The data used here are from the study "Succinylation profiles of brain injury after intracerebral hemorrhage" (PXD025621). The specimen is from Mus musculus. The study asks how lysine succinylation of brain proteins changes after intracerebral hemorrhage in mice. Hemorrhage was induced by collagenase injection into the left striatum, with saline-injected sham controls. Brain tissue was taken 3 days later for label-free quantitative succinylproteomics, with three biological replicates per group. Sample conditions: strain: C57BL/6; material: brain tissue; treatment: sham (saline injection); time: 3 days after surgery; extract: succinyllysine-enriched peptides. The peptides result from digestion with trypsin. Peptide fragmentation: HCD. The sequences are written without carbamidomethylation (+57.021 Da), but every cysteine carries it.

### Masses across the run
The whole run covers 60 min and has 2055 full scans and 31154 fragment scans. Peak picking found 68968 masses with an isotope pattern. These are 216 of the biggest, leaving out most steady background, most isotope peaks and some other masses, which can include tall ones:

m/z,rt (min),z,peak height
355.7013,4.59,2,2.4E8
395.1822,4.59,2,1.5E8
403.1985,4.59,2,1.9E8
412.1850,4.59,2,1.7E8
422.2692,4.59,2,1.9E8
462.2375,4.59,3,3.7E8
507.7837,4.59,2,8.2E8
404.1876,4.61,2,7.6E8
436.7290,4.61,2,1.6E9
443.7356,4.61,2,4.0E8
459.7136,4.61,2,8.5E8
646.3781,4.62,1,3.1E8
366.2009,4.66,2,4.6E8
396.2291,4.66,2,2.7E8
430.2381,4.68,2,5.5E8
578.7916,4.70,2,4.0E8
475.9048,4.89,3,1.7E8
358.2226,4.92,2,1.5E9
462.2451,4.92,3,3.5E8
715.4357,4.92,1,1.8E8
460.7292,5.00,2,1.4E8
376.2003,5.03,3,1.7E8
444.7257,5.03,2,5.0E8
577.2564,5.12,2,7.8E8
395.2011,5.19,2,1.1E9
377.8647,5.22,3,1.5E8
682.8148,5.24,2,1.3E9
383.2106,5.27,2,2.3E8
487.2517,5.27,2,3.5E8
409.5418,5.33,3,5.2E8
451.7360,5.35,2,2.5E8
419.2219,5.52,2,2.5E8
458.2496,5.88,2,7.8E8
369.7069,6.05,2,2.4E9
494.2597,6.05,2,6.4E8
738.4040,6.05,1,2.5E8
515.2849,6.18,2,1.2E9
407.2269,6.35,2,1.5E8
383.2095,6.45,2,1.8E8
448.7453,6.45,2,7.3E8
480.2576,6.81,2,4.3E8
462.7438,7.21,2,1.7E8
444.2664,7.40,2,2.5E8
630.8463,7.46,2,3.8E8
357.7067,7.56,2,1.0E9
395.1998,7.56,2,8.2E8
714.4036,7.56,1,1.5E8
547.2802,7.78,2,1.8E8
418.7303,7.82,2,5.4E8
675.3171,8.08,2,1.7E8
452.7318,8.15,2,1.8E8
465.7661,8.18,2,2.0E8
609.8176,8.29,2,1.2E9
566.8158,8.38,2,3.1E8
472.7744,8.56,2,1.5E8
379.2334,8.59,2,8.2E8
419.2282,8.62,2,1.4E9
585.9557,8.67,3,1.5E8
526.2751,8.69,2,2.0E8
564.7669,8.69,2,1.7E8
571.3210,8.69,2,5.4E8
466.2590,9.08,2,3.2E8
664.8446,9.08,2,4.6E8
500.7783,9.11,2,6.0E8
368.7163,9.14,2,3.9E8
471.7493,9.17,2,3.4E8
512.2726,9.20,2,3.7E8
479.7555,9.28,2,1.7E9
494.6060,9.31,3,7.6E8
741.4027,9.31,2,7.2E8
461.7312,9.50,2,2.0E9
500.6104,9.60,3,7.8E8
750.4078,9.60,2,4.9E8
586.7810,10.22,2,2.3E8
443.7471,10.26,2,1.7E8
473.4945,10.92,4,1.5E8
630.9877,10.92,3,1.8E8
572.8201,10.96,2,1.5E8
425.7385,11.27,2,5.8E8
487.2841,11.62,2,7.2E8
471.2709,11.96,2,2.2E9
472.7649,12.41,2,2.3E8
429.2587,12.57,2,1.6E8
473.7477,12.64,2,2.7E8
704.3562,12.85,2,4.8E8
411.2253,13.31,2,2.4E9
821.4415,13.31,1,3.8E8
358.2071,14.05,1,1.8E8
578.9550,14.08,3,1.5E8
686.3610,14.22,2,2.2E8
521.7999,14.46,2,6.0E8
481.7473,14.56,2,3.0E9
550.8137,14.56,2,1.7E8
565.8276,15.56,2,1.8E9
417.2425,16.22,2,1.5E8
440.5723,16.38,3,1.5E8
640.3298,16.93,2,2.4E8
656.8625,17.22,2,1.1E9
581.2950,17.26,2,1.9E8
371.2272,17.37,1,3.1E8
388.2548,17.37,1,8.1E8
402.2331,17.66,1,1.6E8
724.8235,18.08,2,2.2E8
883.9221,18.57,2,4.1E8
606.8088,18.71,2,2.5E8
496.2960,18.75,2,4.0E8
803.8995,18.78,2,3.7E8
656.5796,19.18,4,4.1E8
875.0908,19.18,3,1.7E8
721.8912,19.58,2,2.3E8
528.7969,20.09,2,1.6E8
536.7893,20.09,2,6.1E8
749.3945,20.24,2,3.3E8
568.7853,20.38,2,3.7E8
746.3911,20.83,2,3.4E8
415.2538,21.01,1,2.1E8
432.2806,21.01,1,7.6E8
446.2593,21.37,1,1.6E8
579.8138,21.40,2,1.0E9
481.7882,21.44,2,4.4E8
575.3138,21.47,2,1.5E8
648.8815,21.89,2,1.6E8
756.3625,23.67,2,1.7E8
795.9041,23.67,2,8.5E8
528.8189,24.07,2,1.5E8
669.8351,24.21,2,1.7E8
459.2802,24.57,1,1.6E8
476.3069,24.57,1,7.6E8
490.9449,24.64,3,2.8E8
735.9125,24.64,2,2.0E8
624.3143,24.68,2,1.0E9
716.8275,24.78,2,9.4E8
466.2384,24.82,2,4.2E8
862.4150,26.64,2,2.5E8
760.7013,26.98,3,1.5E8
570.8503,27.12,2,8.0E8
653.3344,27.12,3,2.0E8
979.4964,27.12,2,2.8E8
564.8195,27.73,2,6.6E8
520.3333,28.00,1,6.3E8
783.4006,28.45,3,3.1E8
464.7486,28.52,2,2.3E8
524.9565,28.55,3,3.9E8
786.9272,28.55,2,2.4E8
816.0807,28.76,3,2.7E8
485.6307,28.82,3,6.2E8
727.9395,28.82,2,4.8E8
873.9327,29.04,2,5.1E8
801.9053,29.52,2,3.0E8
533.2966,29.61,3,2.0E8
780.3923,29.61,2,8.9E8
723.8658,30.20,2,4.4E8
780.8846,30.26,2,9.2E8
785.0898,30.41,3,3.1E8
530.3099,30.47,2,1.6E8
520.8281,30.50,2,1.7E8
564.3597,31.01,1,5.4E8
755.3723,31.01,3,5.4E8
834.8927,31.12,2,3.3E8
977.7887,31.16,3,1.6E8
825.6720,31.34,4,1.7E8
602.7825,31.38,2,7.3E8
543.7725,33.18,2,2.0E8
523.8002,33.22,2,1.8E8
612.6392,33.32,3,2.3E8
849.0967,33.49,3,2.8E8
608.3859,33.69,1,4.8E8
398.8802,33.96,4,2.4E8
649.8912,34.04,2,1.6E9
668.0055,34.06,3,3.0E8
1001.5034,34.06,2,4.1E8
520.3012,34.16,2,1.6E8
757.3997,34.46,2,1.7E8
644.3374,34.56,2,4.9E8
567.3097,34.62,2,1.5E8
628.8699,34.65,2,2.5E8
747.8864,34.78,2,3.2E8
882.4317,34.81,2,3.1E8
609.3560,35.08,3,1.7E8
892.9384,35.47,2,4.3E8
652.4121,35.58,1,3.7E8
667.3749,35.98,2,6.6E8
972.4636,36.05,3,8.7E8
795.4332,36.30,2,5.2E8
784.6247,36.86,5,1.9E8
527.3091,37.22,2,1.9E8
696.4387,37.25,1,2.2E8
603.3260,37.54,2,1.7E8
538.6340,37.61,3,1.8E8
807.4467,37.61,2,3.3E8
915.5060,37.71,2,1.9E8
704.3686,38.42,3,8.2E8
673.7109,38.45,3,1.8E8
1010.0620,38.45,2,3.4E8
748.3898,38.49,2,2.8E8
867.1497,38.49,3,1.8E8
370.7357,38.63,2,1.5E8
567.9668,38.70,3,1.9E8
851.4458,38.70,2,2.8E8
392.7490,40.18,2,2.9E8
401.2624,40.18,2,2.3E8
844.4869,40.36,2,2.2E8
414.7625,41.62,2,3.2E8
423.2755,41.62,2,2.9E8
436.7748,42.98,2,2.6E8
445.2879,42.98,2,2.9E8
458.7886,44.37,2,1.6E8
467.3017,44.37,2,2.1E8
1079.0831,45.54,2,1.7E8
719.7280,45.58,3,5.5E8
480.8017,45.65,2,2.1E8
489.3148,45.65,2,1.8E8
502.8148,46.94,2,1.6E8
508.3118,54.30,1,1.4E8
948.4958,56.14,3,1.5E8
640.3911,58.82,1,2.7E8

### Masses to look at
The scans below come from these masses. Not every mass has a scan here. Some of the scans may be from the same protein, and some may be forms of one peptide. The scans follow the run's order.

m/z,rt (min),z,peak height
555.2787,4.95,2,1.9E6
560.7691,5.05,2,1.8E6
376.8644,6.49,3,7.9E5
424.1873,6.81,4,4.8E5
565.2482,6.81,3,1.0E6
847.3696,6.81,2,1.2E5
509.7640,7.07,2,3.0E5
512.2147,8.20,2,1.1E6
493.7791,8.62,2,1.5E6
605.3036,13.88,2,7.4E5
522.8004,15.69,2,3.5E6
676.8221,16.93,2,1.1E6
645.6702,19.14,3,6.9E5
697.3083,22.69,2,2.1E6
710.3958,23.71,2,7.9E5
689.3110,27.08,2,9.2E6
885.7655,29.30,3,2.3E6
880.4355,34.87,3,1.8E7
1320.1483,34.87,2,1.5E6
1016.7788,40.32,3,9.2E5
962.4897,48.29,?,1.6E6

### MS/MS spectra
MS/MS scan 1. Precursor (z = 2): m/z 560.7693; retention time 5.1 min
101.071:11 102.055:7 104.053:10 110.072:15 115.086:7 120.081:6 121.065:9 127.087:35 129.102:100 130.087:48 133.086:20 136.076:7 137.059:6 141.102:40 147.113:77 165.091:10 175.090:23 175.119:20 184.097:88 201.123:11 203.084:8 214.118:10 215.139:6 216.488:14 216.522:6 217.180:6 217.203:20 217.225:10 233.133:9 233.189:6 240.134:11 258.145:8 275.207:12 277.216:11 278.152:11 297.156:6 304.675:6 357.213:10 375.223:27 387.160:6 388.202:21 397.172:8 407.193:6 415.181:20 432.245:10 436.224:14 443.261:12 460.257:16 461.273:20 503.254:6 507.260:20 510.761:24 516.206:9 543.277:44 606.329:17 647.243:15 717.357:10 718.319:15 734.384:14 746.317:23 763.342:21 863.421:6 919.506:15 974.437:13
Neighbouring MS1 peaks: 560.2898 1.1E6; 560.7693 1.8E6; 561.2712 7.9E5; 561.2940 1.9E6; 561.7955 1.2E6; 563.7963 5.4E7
Possible peptides:
#1 DRDEMVK[Succinyl]K (prob. 90%)
From: Plasma membrane calcium-transporting ATPase 2 (Atp2b2, Q9R0K7)
Ions assigned:
102.055,immonium E
104.053,immonium M
129.102,y1-18
130.087,y1-17
147.113,y1
357.213,y2-18
375.223,y2
387.160,b3
503.254,y7^2+
516.206,b4
647.243,b5
717.357,y5-17
718.319,a6
734.384,y5
746.317,b6
974.437,b7

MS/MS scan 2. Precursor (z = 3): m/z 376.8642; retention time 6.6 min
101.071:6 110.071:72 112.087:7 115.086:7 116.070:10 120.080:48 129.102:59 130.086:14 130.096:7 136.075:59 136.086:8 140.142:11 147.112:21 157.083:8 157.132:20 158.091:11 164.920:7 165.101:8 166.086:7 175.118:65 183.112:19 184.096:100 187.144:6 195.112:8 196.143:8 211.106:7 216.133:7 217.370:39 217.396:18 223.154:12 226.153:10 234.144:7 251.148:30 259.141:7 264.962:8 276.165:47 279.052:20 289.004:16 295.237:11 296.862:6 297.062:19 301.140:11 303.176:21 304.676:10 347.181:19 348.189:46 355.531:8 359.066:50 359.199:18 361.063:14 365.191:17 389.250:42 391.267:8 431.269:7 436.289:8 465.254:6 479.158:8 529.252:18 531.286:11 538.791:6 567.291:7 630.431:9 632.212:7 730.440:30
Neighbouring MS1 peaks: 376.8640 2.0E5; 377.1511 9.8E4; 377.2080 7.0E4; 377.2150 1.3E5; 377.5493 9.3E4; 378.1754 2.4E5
Possible peptides: unknown

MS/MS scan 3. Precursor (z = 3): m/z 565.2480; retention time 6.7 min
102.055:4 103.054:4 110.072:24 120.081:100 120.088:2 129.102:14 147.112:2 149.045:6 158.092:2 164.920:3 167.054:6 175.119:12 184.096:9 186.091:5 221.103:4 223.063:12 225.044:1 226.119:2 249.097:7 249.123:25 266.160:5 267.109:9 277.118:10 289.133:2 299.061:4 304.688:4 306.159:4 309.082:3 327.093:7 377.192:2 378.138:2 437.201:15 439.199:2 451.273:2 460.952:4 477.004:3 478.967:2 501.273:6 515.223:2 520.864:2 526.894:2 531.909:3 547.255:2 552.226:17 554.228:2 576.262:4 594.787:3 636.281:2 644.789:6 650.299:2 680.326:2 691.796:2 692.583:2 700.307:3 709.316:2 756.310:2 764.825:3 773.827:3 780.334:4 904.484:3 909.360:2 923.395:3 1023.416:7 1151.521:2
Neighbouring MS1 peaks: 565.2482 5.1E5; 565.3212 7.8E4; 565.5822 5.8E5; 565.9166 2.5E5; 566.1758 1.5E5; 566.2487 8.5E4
Possible peptides:
#1 FEEHKNEK[Succinyl]DMMR (prob. 95%)
#2 FEEHK[Succinyl]NEKDMMR (prob. 5%)
From: NADH dehydrogenase [ubiquinone] 1 beta subcomplex subunit 9 (Ndufb9, Q9CQJ8)
Ions assigned, taking the likeliest candidate:
102.055,immonium E
110.072,immonium H
120.081,immonium F
158.092,y1-17
175.119,y1
249.097,int EH-18
249.123,a2
266.160,int HK
267.109,int EH
277.118,b2
289.133,y2-17
306.159,y2
437.201,y3
552.226,y4
576.262,y8^2+
636.281,y9-17^2+
644.789,y9^2+
700.307,y10-18^2+
709.316,y10^2+
764.825,y11-18^2+
773.827,y11^2+
780.334,y5
1023.416,y7
1151.521,y8

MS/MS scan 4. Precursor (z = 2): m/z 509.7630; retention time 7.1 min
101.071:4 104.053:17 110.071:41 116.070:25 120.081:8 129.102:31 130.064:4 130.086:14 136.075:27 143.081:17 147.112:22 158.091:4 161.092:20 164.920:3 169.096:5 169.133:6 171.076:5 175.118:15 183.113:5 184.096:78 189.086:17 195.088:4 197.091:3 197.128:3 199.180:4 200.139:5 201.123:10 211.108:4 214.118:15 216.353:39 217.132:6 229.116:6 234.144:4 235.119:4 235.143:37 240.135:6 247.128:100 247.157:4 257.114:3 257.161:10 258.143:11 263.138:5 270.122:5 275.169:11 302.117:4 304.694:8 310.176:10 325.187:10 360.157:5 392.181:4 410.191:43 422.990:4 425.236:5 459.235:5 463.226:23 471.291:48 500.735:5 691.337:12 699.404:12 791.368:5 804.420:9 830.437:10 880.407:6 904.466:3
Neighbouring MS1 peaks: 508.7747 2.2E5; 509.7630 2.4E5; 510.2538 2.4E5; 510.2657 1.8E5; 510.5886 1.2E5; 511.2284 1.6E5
Possible peptides:
#1 STMK[Succinyl]PVQK (prob. 98%)
From: Endoplasmic reticulum chaperone BiP (Hspa5, P20029)
Ions assigned:
101.071,immonium Q
104.053,immonium M
129.102,y1-18
130.086,y1-17
147.112,y1
161.092,a2
171.076,b2-18
189.086,b2
257.161,y2-18
258.143,y2-17
275.169,y2
302.117,b3-18
325.187,int PVQ
425.236,int K[Succinyl]PV
471.291,y4
699.404,y5
830.437,y6

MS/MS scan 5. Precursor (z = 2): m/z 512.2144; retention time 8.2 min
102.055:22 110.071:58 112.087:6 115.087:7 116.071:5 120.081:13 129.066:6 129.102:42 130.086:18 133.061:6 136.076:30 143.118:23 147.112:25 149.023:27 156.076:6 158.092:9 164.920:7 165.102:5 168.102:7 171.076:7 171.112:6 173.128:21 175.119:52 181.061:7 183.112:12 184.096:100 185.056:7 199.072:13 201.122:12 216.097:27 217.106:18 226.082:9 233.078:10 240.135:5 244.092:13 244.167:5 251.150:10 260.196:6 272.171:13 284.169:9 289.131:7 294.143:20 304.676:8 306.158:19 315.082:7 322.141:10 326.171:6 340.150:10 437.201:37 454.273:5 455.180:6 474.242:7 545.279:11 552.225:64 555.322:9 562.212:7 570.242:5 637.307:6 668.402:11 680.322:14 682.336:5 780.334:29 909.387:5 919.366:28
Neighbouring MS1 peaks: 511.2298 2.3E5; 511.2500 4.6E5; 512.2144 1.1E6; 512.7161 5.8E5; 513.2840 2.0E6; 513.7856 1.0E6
Relative to scan 3, the neutral mass is about 670.31 Da lighter. Recurring here: scan 3's y1, y2, y3, y4 and y5.
Possible peptides:
#1 NEK[Succinyl]DMMR (prob. 99%)
From: NADH dehydrogenase [ubiquinone] 1 beta subcomplex subunit 9 (Ndufb9, Q9CQJ8)
Ions assigned:
102.055,immonium E
112.087,immonium R-17
158.092,y1-17
175.119,y1
216.097,a2
226.082,b2-18
244.092,b2
289.131,y2-17
306.158,y2
437.201,y3
455.180,b3-17
552.225,y4
780.334,y5

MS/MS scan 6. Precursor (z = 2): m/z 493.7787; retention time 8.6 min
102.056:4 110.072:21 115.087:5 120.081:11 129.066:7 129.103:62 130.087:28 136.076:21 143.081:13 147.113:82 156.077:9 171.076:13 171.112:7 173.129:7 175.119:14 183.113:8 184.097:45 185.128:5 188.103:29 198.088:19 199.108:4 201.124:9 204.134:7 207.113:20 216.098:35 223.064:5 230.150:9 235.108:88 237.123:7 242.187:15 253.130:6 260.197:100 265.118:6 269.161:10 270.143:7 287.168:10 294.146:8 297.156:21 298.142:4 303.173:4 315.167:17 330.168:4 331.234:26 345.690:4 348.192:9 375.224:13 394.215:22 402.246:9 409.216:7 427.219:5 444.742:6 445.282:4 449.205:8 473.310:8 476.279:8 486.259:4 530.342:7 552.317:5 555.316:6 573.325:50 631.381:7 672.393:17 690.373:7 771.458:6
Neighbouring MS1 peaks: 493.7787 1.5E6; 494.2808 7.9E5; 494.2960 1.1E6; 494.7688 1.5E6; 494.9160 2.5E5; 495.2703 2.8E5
Possible peptides:
#1 NTVVPTK[Succinyl]K (prob. 99%)
From: Endoplasmic reticulum chaperone BiP (Hspa5, P20029)
Ions assigned:
129.103,y1-18
130.087,y1-17
147.113,y1
188.103,a2
198.088,b2-18
216.098,b2
287.168,y4^2+
297.156,b3-18
298.142,b3-17
315.167,b3
375.224,y2
427.219,int PTK[Succinyl]
555.316,y4-18
573.325,y4
672.393,y5
771.458,y6

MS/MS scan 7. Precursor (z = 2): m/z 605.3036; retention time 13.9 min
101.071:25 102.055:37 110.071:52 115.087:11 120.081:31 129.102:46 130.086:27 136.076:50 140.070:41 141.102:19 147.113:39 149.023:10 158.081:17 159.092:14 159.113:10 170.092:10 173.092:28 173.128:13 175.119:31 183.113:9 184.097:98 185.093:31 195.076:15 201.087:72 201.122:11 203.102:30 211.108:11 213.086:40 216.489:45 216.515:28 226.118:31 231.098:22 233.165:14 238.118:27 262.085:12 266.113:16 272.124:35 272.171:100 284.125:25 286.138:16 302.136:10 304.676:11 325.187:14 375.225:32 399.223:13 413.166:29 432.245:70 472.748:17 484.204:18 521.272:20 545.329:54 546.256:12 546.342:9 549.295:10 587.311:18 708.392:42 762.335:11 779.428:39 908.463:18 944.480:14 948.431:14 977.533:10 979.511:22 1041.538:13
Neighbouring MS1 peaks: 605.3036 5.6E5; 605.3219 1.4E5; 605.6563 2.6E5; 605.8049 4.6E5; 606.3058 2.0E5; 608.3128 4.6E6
Possible peptides:
#1 ETAEAYLGK[Succinyl]K (prob. 99%)
From: Endoplasmic reticulum chaperone BiP (Hspa5, P20029)
Ions assigned:
102.055,a1
129.102,y1-18
130.086,y1-17
136.076,immonium Y
147.113,y1
203.102,a2
213.086,b2-18
231.098,b2
272.124,int AEA
284.125,b3-18
302.136,b3
375.225,y2
399.223,int LGK[Succinyl]
413.166,b4-18
432.245,y3
484.204,b5-18
545.329,y4
708.392,y5
779.428,y6
908.463,y7
979.511,y8

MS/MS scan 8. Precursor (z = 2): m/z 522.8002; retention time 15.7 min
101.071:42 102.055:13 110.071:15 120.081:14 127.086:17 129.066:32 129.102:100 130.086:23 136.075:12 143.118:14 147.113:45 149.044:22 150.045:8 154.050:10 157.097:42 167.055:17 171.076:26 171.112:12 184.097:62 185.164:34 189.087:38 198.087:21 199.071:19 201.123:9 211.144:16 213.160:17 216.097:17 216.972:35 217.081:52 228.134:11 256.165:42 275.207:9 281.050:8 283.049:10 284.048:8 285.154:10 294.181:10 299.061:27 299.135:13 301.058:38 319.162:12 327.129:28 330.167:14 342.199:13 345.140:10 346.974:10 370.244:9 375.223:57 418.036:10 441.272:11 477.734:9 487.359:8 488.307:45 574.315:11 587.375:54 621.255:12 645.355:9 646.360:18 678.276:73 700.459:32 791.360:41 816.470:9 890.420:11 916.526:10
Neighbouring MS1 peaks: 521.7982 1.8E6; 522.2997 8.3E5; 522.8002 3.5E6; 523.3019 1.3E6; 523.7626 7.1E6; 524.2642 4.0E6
Possible peptides:
#1 GASEIVLK[Succinyl]K (prob. 99%)
From: Plasma membrane calcium-transporting ATPase 2 (Atp2b2, Q9R0K7)
Ions assigned:
101.071,a2
102.055,immonium E
129.066,b2
129.102,y1-18
130.086,y1-17
147.113,y1
198.087,b3-18
216.097,b3
327.129,b4-18
330.167,int SEI
342.199,int EIV
345.140,b4
375.223,y2
441.272,int VLK[Succinyl]
488.307,y3
587.375,y4
700.459,y5
916.526,y7

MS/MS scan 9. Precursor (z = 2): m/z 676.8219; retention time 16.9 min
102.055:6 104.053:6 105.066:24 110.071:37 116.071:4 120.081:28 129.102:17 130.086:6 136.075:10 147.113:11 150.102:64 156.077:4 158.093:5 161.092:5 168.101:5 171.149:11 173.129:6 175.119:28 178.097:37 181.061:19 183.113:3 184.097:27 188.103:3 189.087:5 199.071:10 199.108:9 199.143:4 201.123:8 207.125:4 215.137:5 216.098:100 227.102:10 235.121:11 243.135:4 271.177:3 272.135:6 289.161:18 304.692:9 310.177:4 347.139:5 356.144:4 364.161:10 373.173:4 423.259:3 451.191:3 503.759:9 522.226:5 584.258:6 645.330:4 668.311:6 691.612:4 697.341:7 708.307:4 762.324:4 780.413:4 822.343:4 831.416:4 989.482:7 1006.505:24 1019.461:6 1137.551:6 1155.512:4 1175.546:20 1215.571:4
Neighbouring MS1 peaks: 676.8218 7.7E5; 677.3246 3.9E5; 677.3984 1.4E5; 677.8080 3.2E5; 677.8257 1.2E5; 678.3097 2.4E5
Possible peptides:
#1 SQMPEEK[Succinyl]LYK (prob. 99%)
From: Plasma membrane calcium-transporting ATPase 2 (Atp2b2, Q9R0K7)
Ions assigned:
102.055,immonium E
104.053,immonium M
129.102,y1-18
130.086,y1-17
136.075,immonium Y
147.113,y1
188.103,a2
199.071,b2-17
216.098,b2
310.177,y2
347.139,b3
356.144,int PEE
423.259,y3
503.759,y7^2+
584.258,int PEEK[Succinyl]
668.311,prec-17^2+
697.341,int PEEK[Succinyl]L
780.413,y5
989.482,y7-17
1006.505,y7
1137.551,y8

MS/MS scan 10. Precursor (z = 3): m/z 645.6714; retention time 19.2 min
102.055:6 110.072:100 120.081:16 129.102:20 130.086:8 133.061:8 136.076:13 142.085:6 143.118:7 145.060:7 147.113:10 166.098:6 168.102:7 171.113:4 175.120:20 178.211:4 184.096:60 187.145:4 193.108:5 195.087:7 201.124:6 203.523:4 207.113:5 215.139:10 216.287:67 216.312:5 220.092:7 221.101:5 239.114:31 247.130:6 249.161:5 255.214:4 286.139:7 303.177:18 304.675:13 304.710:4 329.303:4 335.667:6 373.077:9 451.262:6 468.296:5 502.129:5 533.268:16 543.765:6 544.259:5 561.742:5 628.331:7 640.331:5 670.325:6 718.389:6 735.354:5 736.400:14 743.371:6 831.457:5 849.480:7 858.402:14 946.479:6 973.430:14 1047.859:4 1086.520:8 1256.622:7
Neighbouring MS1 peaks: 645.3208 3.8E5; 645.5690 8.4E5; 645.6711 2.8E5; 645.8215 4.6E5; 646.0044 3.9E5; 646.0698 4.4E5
Possible peptides:
#1 HTLVK[Succinyl]GIIDSTHTEQR (prob. 99%)
From: Plasma membrane calcium-transporting ATPase 2 (Atp2b2, Q9R0K7)
Ions assigned:
102.055,immonium E
110.072,immonium H
143.118,int GI-28
171.113,int GI
175.120,y1
187.145,int TL-28
215.139,int TL
221.101,b2-18
239.114,b2
286.139,int K[Succinyl]G
303.177,y2
335.667,y5^2+
451.262,b4
533.268,y4
543.765,y9^2+
670.325,y5
718.389,b6-18
736.400,b6
849.480,b7
858.402,y7
973.430,y8
1086.520,y9
1256.622,y11

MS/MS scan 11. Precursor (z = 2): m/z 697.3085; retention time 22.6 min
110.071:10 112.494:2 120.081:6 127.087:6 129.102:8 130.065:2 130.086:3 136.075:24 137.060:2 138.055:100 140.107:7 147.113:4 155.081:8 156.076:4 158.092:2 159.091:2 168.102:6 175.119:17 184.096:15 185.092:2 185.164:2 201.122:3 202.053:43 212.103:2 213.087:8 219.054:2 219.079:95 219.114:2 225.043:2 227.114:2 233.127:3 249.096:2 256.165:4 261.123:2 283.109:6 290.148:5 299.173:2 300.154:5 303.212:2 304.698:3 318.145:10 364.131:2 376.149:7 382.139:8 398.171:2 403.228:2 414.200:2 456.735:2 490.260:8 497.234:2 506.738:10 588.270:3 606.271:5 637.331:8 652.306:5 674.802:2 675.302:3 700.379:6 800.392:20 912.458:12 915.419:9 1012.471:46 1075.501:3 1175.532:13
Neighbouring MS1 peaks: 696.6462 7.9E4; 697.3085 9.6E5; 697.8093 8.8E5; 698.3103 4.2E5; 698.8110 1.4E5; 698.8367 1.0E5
Possible peptides:
#1 AM[Oxidation]YPDYFSK[Succinyl]R (prob. 99%)
From: NADH dehydrogenase [ubiquinone] 1 beta subcomplex subunit 9 (Ndufb9, Q9CQJ8)
Ions assigned:
120.081,immonium F
136.075,immonium Y
155.081,b2-64
158.092,y1-17
175.119,y1
185.092,int PD-28
213.087,int PD
219.079,b2
233.127,int YP-28
261.123,int YP
318.145,b3-64
364.131,b3-18
376.149,int YPD
382.139,b3
398.171,int YFS
403.228,y2
490.260,y3
506.738,y7^2+
588.270,y8^2+
637.331,y4
800.392,y5
915.419,y6
1012.471,y7
1175.532,y8

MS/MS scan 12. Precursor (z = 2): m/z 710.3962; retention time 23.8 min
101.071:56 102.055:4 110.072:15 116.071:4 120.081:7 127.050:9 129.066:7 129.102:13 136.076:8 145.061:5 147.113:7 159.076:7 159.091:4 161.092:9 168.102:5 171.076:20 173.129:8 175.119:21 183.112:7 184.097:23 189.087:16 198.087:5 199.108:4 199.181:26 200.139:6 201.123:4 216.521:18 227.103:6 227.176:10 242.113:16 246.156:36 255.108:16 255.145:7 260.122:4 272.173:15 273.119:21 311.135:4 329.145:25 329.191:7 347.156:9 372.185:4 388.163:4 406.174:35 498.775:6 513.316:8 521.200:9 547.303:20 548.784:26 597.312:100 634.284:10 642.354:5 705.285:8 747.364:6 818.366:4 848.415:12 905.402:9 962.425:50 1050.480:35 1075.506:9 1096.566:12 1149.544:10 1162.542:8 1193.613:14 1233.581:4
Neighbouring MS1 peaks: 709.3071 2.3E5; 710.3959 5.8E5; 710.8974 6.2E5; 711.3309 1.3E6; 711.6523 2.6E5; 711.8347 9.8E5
Possible peptides:
#1 ILPPEK[Succinyl]EGALPR (prob. 99%)
From: Plasma membrane calcium-transporting ATPase 2 (Atp2b2, Q9R0K7)
Ions assigned:
102.055,immonium E
175.119,y1
199.181,a2
227.176,b2
255.145,y2-17
272.173,y2
513.316,y5
548.784,y9^2+
597.312,y10^2+
642.354,y6
1096.566,y9
1193.613,y10

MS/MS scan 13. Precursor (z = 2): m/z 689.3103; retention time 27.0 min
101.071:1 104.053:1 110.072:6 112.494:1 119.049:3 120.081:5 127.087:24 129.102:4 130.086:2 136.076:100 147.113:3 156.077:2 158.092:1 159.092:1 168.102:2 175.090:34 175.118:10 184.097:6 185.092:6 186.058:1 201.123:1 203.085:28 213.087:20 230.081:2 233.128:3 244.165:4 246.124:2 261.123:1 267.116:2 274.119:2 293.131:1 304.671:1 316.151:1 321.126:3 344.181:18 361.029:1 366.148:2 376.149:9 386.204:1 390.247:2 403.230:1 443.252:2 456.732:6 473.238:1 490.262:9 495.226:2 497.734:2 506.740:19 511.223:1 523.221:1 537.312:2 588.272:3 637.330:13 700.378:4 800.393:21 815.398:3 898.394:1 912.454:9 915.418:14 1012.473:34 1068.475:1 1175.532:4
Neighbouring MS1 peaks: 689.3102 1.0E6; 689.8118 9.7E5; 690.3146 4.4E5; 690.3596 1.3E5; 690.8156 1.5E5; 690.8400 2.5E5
Against scan 11, this peptide measures about 16.00 Da lighter. Recurring here: scan 11's y3, y4, y5, y6, y7, y7^2+, y8 and y8^2+. Shifted by that mass: that scan's b2 to 203.085, b3 to 366.148.
Possible peptides:
#1 AMYPDYFSK[Succinyl]R (prob. 99%)
From: NADH dehydrogenase [ubiquinone] 1 beta subcomplex subunit 9 (Ndufb9, Q9CQJ8)
Ions assigned:
104.053,immonium M
120.081,immonium F
136.076,immonium Y
158.092,y1-17
175.090,a2
175.118,y1
185.092,int PD-28
203.085,b2
213.087,int PD
233.128,int YP-28
261.123,int YP
316.151,int SK[Succinyl]
366.148,b3
376.149,int YPD
386.204,y2-17
403.230,y2
473.238,y3-17
490.262,y3
497.734,y7-18^2+
506.740,y7^2+
523.221,int PDYF
588.272,y8^2+
637.330,y4
800.393,y5
898.394,y6-17
915.418,y6
1012.473,y7
1175.532,y8

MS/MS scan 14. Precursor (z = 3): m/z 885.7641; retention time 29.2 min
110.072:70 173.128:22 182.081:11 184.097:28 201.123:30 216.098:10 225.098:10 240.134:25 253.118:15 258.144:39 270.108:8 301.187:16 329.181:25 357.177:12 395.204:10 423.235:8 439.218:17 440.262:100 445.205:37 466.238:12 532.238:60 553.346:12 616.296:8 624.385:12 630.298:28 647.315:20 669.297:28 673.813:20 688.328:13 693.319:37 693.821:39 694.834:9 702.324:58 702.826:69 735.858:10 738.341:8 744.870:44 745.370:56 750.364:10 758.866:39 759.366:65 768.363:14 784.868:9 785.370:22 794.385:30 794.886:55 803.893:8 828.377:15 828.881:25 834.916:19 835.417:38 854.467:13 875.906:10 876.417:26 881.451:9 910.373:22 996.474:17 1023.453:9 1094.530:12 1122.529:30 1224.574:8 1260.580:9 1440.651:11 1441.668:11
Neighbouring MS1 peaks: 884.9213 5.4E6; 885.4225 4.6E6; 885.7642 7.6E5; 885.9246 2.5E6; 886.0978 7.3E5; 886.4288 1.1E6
Possible peptides:
#1 EVK[Succinyl]QLQEETSPDGIM[Oxidation]TEALPPAR (prob. 60%)
#2 anything else (prob. 40%)
From: NADH dehydrogenase [ubiquinone] 1 beta subcomplex subunit 9 (Ndufb9, Q9CQJ8), if the peptide is right
Ions assigned:
201.123,a2
423.235,y4-17
439.218,b3-18
440.262,y4
553.346,y5
624.385,y6
735.858,y14^2+
854.467,y8

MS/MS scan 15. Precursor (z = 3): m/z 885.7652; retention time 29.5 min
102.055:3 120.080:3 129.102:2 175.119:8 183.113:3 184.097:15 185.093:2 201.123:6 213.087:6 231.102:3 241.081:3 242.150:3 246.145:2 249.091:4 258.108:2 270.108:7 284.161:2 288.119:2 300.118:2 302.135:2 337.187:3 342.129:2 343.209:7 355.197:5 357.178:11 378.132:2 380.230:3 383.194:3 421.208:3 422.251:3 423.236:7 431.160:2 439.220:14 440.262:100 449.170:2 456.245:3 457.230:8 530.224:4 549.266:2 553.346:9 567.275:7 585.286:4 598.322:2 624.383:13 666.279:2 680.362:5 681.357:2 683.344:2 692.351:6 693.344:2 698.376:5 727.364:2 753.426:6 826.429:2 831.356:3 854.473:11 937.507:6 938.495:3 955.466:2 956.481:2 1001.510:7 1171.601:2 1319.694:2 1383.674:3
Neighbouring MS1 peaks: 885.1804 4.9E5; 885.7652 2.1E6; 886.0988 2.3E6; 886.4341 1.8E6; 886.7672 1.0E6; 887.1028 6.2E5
Possible peptides:
#1 EVK[Succinyl]QLQEETSPDGIM[Oxidation]TEALPPAR (prob. 99%)
From: NADH dehydrogenase [ubiquinone] 1 beta subcomplex subunit 9 (Ndufb9, Q9CQJ8)
Ions assigned:
102.055,a1
175.119,y1
185.093,int SP
201.123,a2
213.087,int PD
242.150,int QL
249.091,int M[Oxidation]T
258.108,int QE
270.108,int PDG
300.118,int SPD
302.135,int TEA
343.209,y3
357.178,int K[Succinyl]Q
378.132,int M[Oxidation]TE
383.194,int PDGI
422.251,y4-18
423.236,y4-17
439.220,b3-18
440.262,y4
449.170,int M[Oxidation]TEA
456.245,int VK[Succinyl]Q
457.230,b3
553.346,y5
567.275,b4-18
585.286,b4
598.322,int K[Succinyl]QLQ
624.383,y6
680.362,b5-18
683.344,y13-18^2+
692.351,y13^2+
698.376,b5
753.426,y7
826.429,b6
854.473,y8
937.507,y9-64
955.466,b7
1001.510,y9
1319.694,y13-64

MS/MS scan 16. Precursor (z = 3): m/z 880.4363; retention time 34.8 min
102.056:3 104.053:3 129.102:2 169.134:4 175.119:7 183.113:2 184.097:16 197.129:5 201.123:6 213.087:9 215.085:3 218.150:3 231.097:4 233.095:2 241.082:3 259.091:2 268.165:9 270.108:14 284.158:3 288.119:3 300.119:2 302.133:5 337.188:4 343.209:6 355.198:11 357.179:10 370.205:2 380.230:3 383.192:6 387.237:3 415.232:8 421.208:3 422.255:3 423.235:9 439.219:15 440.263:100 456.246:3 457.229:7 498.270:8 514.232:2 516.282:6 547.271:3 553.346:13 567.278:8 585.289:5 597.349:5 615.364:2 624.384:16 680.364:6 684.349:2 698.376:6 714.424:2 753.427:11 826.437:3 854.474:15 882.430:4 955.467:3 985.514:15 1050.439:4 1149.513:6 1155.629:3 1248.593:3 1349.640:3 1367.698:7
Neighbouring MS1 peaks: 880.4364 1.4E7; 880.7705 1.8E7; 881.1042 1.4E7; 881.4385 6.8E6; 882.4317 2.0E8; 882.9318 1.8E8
Compared with scan 15, this peptide measures about 15.99 Da lighter. Shared peaks include that scan's b7, y1, y3, y4, y5, y6, y7 and y8. Shifted by that mass, divided by the ion's charge: scan 15's y9 to 985.514, y13^2+ to 684.349.
Possible peptides:
#1 EVK[Succinyl]QLQEETSPDGIMTEALPPAR (prob. 99%)
From: NADH dehydrogenase [ubiquinone] 1 beta subcomplex subunit 9 (Ndufb9, Q9CQJ8)
Ions assigned:
102.056,a1
104.053,immonium M
175.119,y1
201.123,a2
213.087,int PD
215.085,int MT-18
231.097,int ET
233.095,int MT
241.082,int EE-18
259.091,int EE
270.108,int PDG
300.119,int SPD
302.133,int TEA
343.209,y3
357.179,int K[Succinyl]Q
383.192,int PDGI
422.255,y4-18
423.235,y4-17
439.219,b3-18
440.263,y4
456.246,int VK[Succinyl]Q
457.229,b3
514.232,int PDGIM
553.346,y5
567.278,b4-18
585.289,b4
624.384,y6
680.364,b5-18
684.349,y13^2+
698.376,b5
753.427,y7
826.437,b6
854.474,y8
955.467,b7
985.514,y9
1155.629,y11
1367.698,y13

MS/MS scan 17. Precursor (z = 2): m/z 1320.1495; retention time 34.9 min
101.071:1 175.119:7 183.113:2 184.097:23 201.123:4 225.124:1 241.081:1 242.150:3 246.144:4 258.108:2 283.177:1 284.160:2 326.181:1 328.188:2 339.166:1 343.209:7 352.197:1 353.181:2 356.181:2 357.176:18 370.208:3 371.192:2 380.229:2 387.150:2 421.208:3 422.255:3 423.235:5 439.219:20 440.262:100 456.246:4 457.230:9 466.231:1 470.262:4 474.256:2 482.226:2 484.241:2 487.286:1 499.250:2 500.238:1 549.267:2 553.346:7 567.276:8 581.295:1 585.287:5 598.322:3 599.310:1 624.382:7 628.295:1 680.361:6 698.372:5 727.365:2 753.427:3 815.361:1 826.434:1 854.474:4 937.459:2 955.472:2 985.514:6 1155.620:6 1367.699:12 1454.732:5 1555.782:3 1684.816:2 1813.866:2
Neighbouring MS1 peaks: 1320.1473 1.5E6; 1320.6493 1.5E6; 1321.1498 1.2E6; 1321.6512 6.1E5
The same neutral mass as scan 16, in a different charge state and at about the same time. The peaks in common include scan 16's y4, y5, y6, y7, y8, y9, y11 and y13.
Possible peptides:
#1 EVK[Succinyl]QLQEETSPDGIMTEALPPAR (prob. 99%)
From: NADH dehydrogenase [ubiquinone] 1 beta subcomplex subunit 9 (Ndufb9, Q9CQJ8)
Ions assigned:
101.071,immonium Q
175.119,y1
201.123,a2
242.150,int QL
258.108,int QE
326.181,y3-17
328.188,int VK[Succinyl]
343.209,y3
353.181,int LQE-18
357.176,int K[Succinyl]Q
370.208,int QLQ
371.192,int LQE
387.150,int QEE
422.255,y4-18
423.235,y4-17
439.219,b3-18
440.262,y4
456.246,int VK[Succinyl]Q
457.230,b3
470.262,int K[Succinyl]QL
499.250,int QLQE
500.238,int LQEE
553.346,y5
567.276,b4-18
585.287,b4
598.322,int K[Succinyl]QLQ
624.382,y6
680.361,b5-18
698.372,b5
753.427,y7
826.434,b6
854.474,y8
937.459,b7-18
955.472,b7
985.514,y9
1155.620,y11
1367.699,y13
1454.732,y14
1555.782,y15
1684.816,y16
1813.866,y17

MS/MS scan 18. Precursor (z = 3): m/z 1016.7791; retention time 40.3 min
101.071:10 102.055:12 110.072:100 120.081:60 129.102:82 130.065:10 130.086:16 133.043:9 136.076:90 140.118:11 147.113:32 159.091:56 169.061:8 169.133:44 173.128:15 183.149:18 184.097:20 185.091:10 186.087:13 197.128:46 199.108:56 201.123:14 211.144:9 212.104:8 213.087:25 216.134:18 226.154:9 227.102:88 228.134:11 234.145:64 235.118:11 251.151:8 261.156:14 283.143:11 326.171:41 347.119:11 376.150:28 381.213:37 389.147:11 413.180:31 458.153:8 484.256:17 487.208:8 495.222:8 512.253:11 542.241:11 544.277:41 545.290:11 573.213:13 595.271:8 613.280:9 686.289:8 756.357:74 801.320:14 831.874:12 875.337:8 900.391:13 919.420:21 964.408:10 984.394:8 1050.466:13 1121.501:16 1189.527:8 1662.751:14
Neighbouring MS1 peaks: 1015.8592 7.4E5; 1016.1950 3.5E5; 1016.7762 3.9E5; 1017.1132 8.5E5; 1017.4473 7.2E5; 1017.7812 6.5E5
Possible peptides:
#1 VPEWCLDYWHPSEK[Succinyl]AMYPDYFSK (prob. 99%)
From: NADH dehydrogenase [ubiquinone] 1 beta subcomplex subunit 9 (Ndufb9, Q9CQJ8)
Ions assigned:
102.055,immonium E
110.072,immonium H
120.081,immonium F
129.102,y1-18
130.086,y1-17
133.043,immonium C(cam)
136.076,immonium Y
147.113,y1
159.091,immonium W
169.133,a2
185.091,int PS
197.128,b2
199.108,int PE-28
213.087,int PD
216.134,y2-18
227.102,int PE
234.145,y2
235.118,int HP
326.171,b3
347.119,int WC
376.150,int YPD
381.213,y3
389.147,int CLD
413.180,int PEW
484.256,a4
487.208,int YWH
512.253,b4
544.277,y4
573.213,int PEWC
613.280,int PSEK[Succinyl]A
756.357,y6
801.320,int PEWCLD
831.874,y13^2+
900.391,b7
919.420,y7
1050.466,y8
1121.501,y9
1662.751,y13

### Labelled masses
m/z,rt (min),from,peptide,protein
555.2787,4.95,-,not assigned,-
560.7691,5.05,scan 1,DRDEMVK[Succinyl]K,Atp2b2
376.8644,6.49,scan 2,not assigned,-
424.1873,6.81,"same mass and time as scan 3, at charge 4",FEEHKNEK[Succinyl]DMMR (site uncertain),Ndufb9
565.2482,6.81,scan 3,FEEHKNEK[Succinyl]DMMR (site uncertain),Ndufb9
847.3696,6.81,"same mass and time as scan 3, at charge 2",FEEHKNEK[Succinyl]DMMR (site uncertain),Ndufb9
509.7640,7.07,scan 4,STMK[Succinyl]PVQK,Hspa5
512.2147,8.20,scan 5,NEK[Succinyl]DMMR,Ndufb9
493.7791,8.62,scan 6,NTVVPTK[Succinyl]K,Hspa5
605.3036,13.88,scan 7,ETAEAYLGK[Succinyl]K,Hspa5
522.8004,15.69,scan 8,GASEIVLK[Succinyl]K,Atp2b2
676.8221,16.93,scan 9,SQMPEEK[Succinyl]LYK,Atp2b2
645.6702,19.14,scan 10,HTLVK[Succinyl]GIIDSTHTEQR,Atp2b2
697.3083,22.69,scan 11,AM[Oxidation]YPDYFSK[Succinyl]R,Ndufb9
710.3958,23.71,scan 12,ILPPEK[Succinyl]EGALPR,Atp2b2
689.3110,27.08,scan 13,AMYPDYFSK[Succinyl]R,Ndufb9
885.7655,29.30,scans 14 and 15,EVK[Succinyl]QLQEETSPDGIM[Oxidation]TEALPPAR,Ndufb9
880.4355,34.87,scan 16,EVK[Succinyl]QLQEETSPDGIMTEALPPAR,Ndufb9
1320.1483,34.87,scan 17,EVK[Succinyl]QLQEETSPDGIMTEALPPAR,Ndufb9
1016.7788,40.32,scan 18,VPEWCLDYWHPSEK[Succinyl]AMYPDYFSK,Ndufb9
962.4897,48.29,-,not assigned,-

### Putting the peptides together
- Scans 1, 8, 9, 10 and 12: 5 peptides of Plasma membrane calcium-transporting ATPase 2 (Atp2b2, Q9R0K7). These scans cover residues 507-518, 544-553, 581-589, 607-614 and 752-767 of its 1198 residues.
- Scans 3, 5, 11, 13, 15, 16, 17 and 18: 5 peptides of NADH dehydrogenase [ubiquinone] 1 beta subcomplex subunit 9 (Ndufb9, Q9CQJ8). These scans cover residues 48-59, 99-122 and 136-158 of its 179 residues. Scan 14 may belong here too.
- Scans 4, 6 and 7: 3 peptides of Endoplasmic reticulum chaperone BiP (Hspa5, P20029). These scans cover residues 156-165, 338-345 and 441-448 of its 655 residues.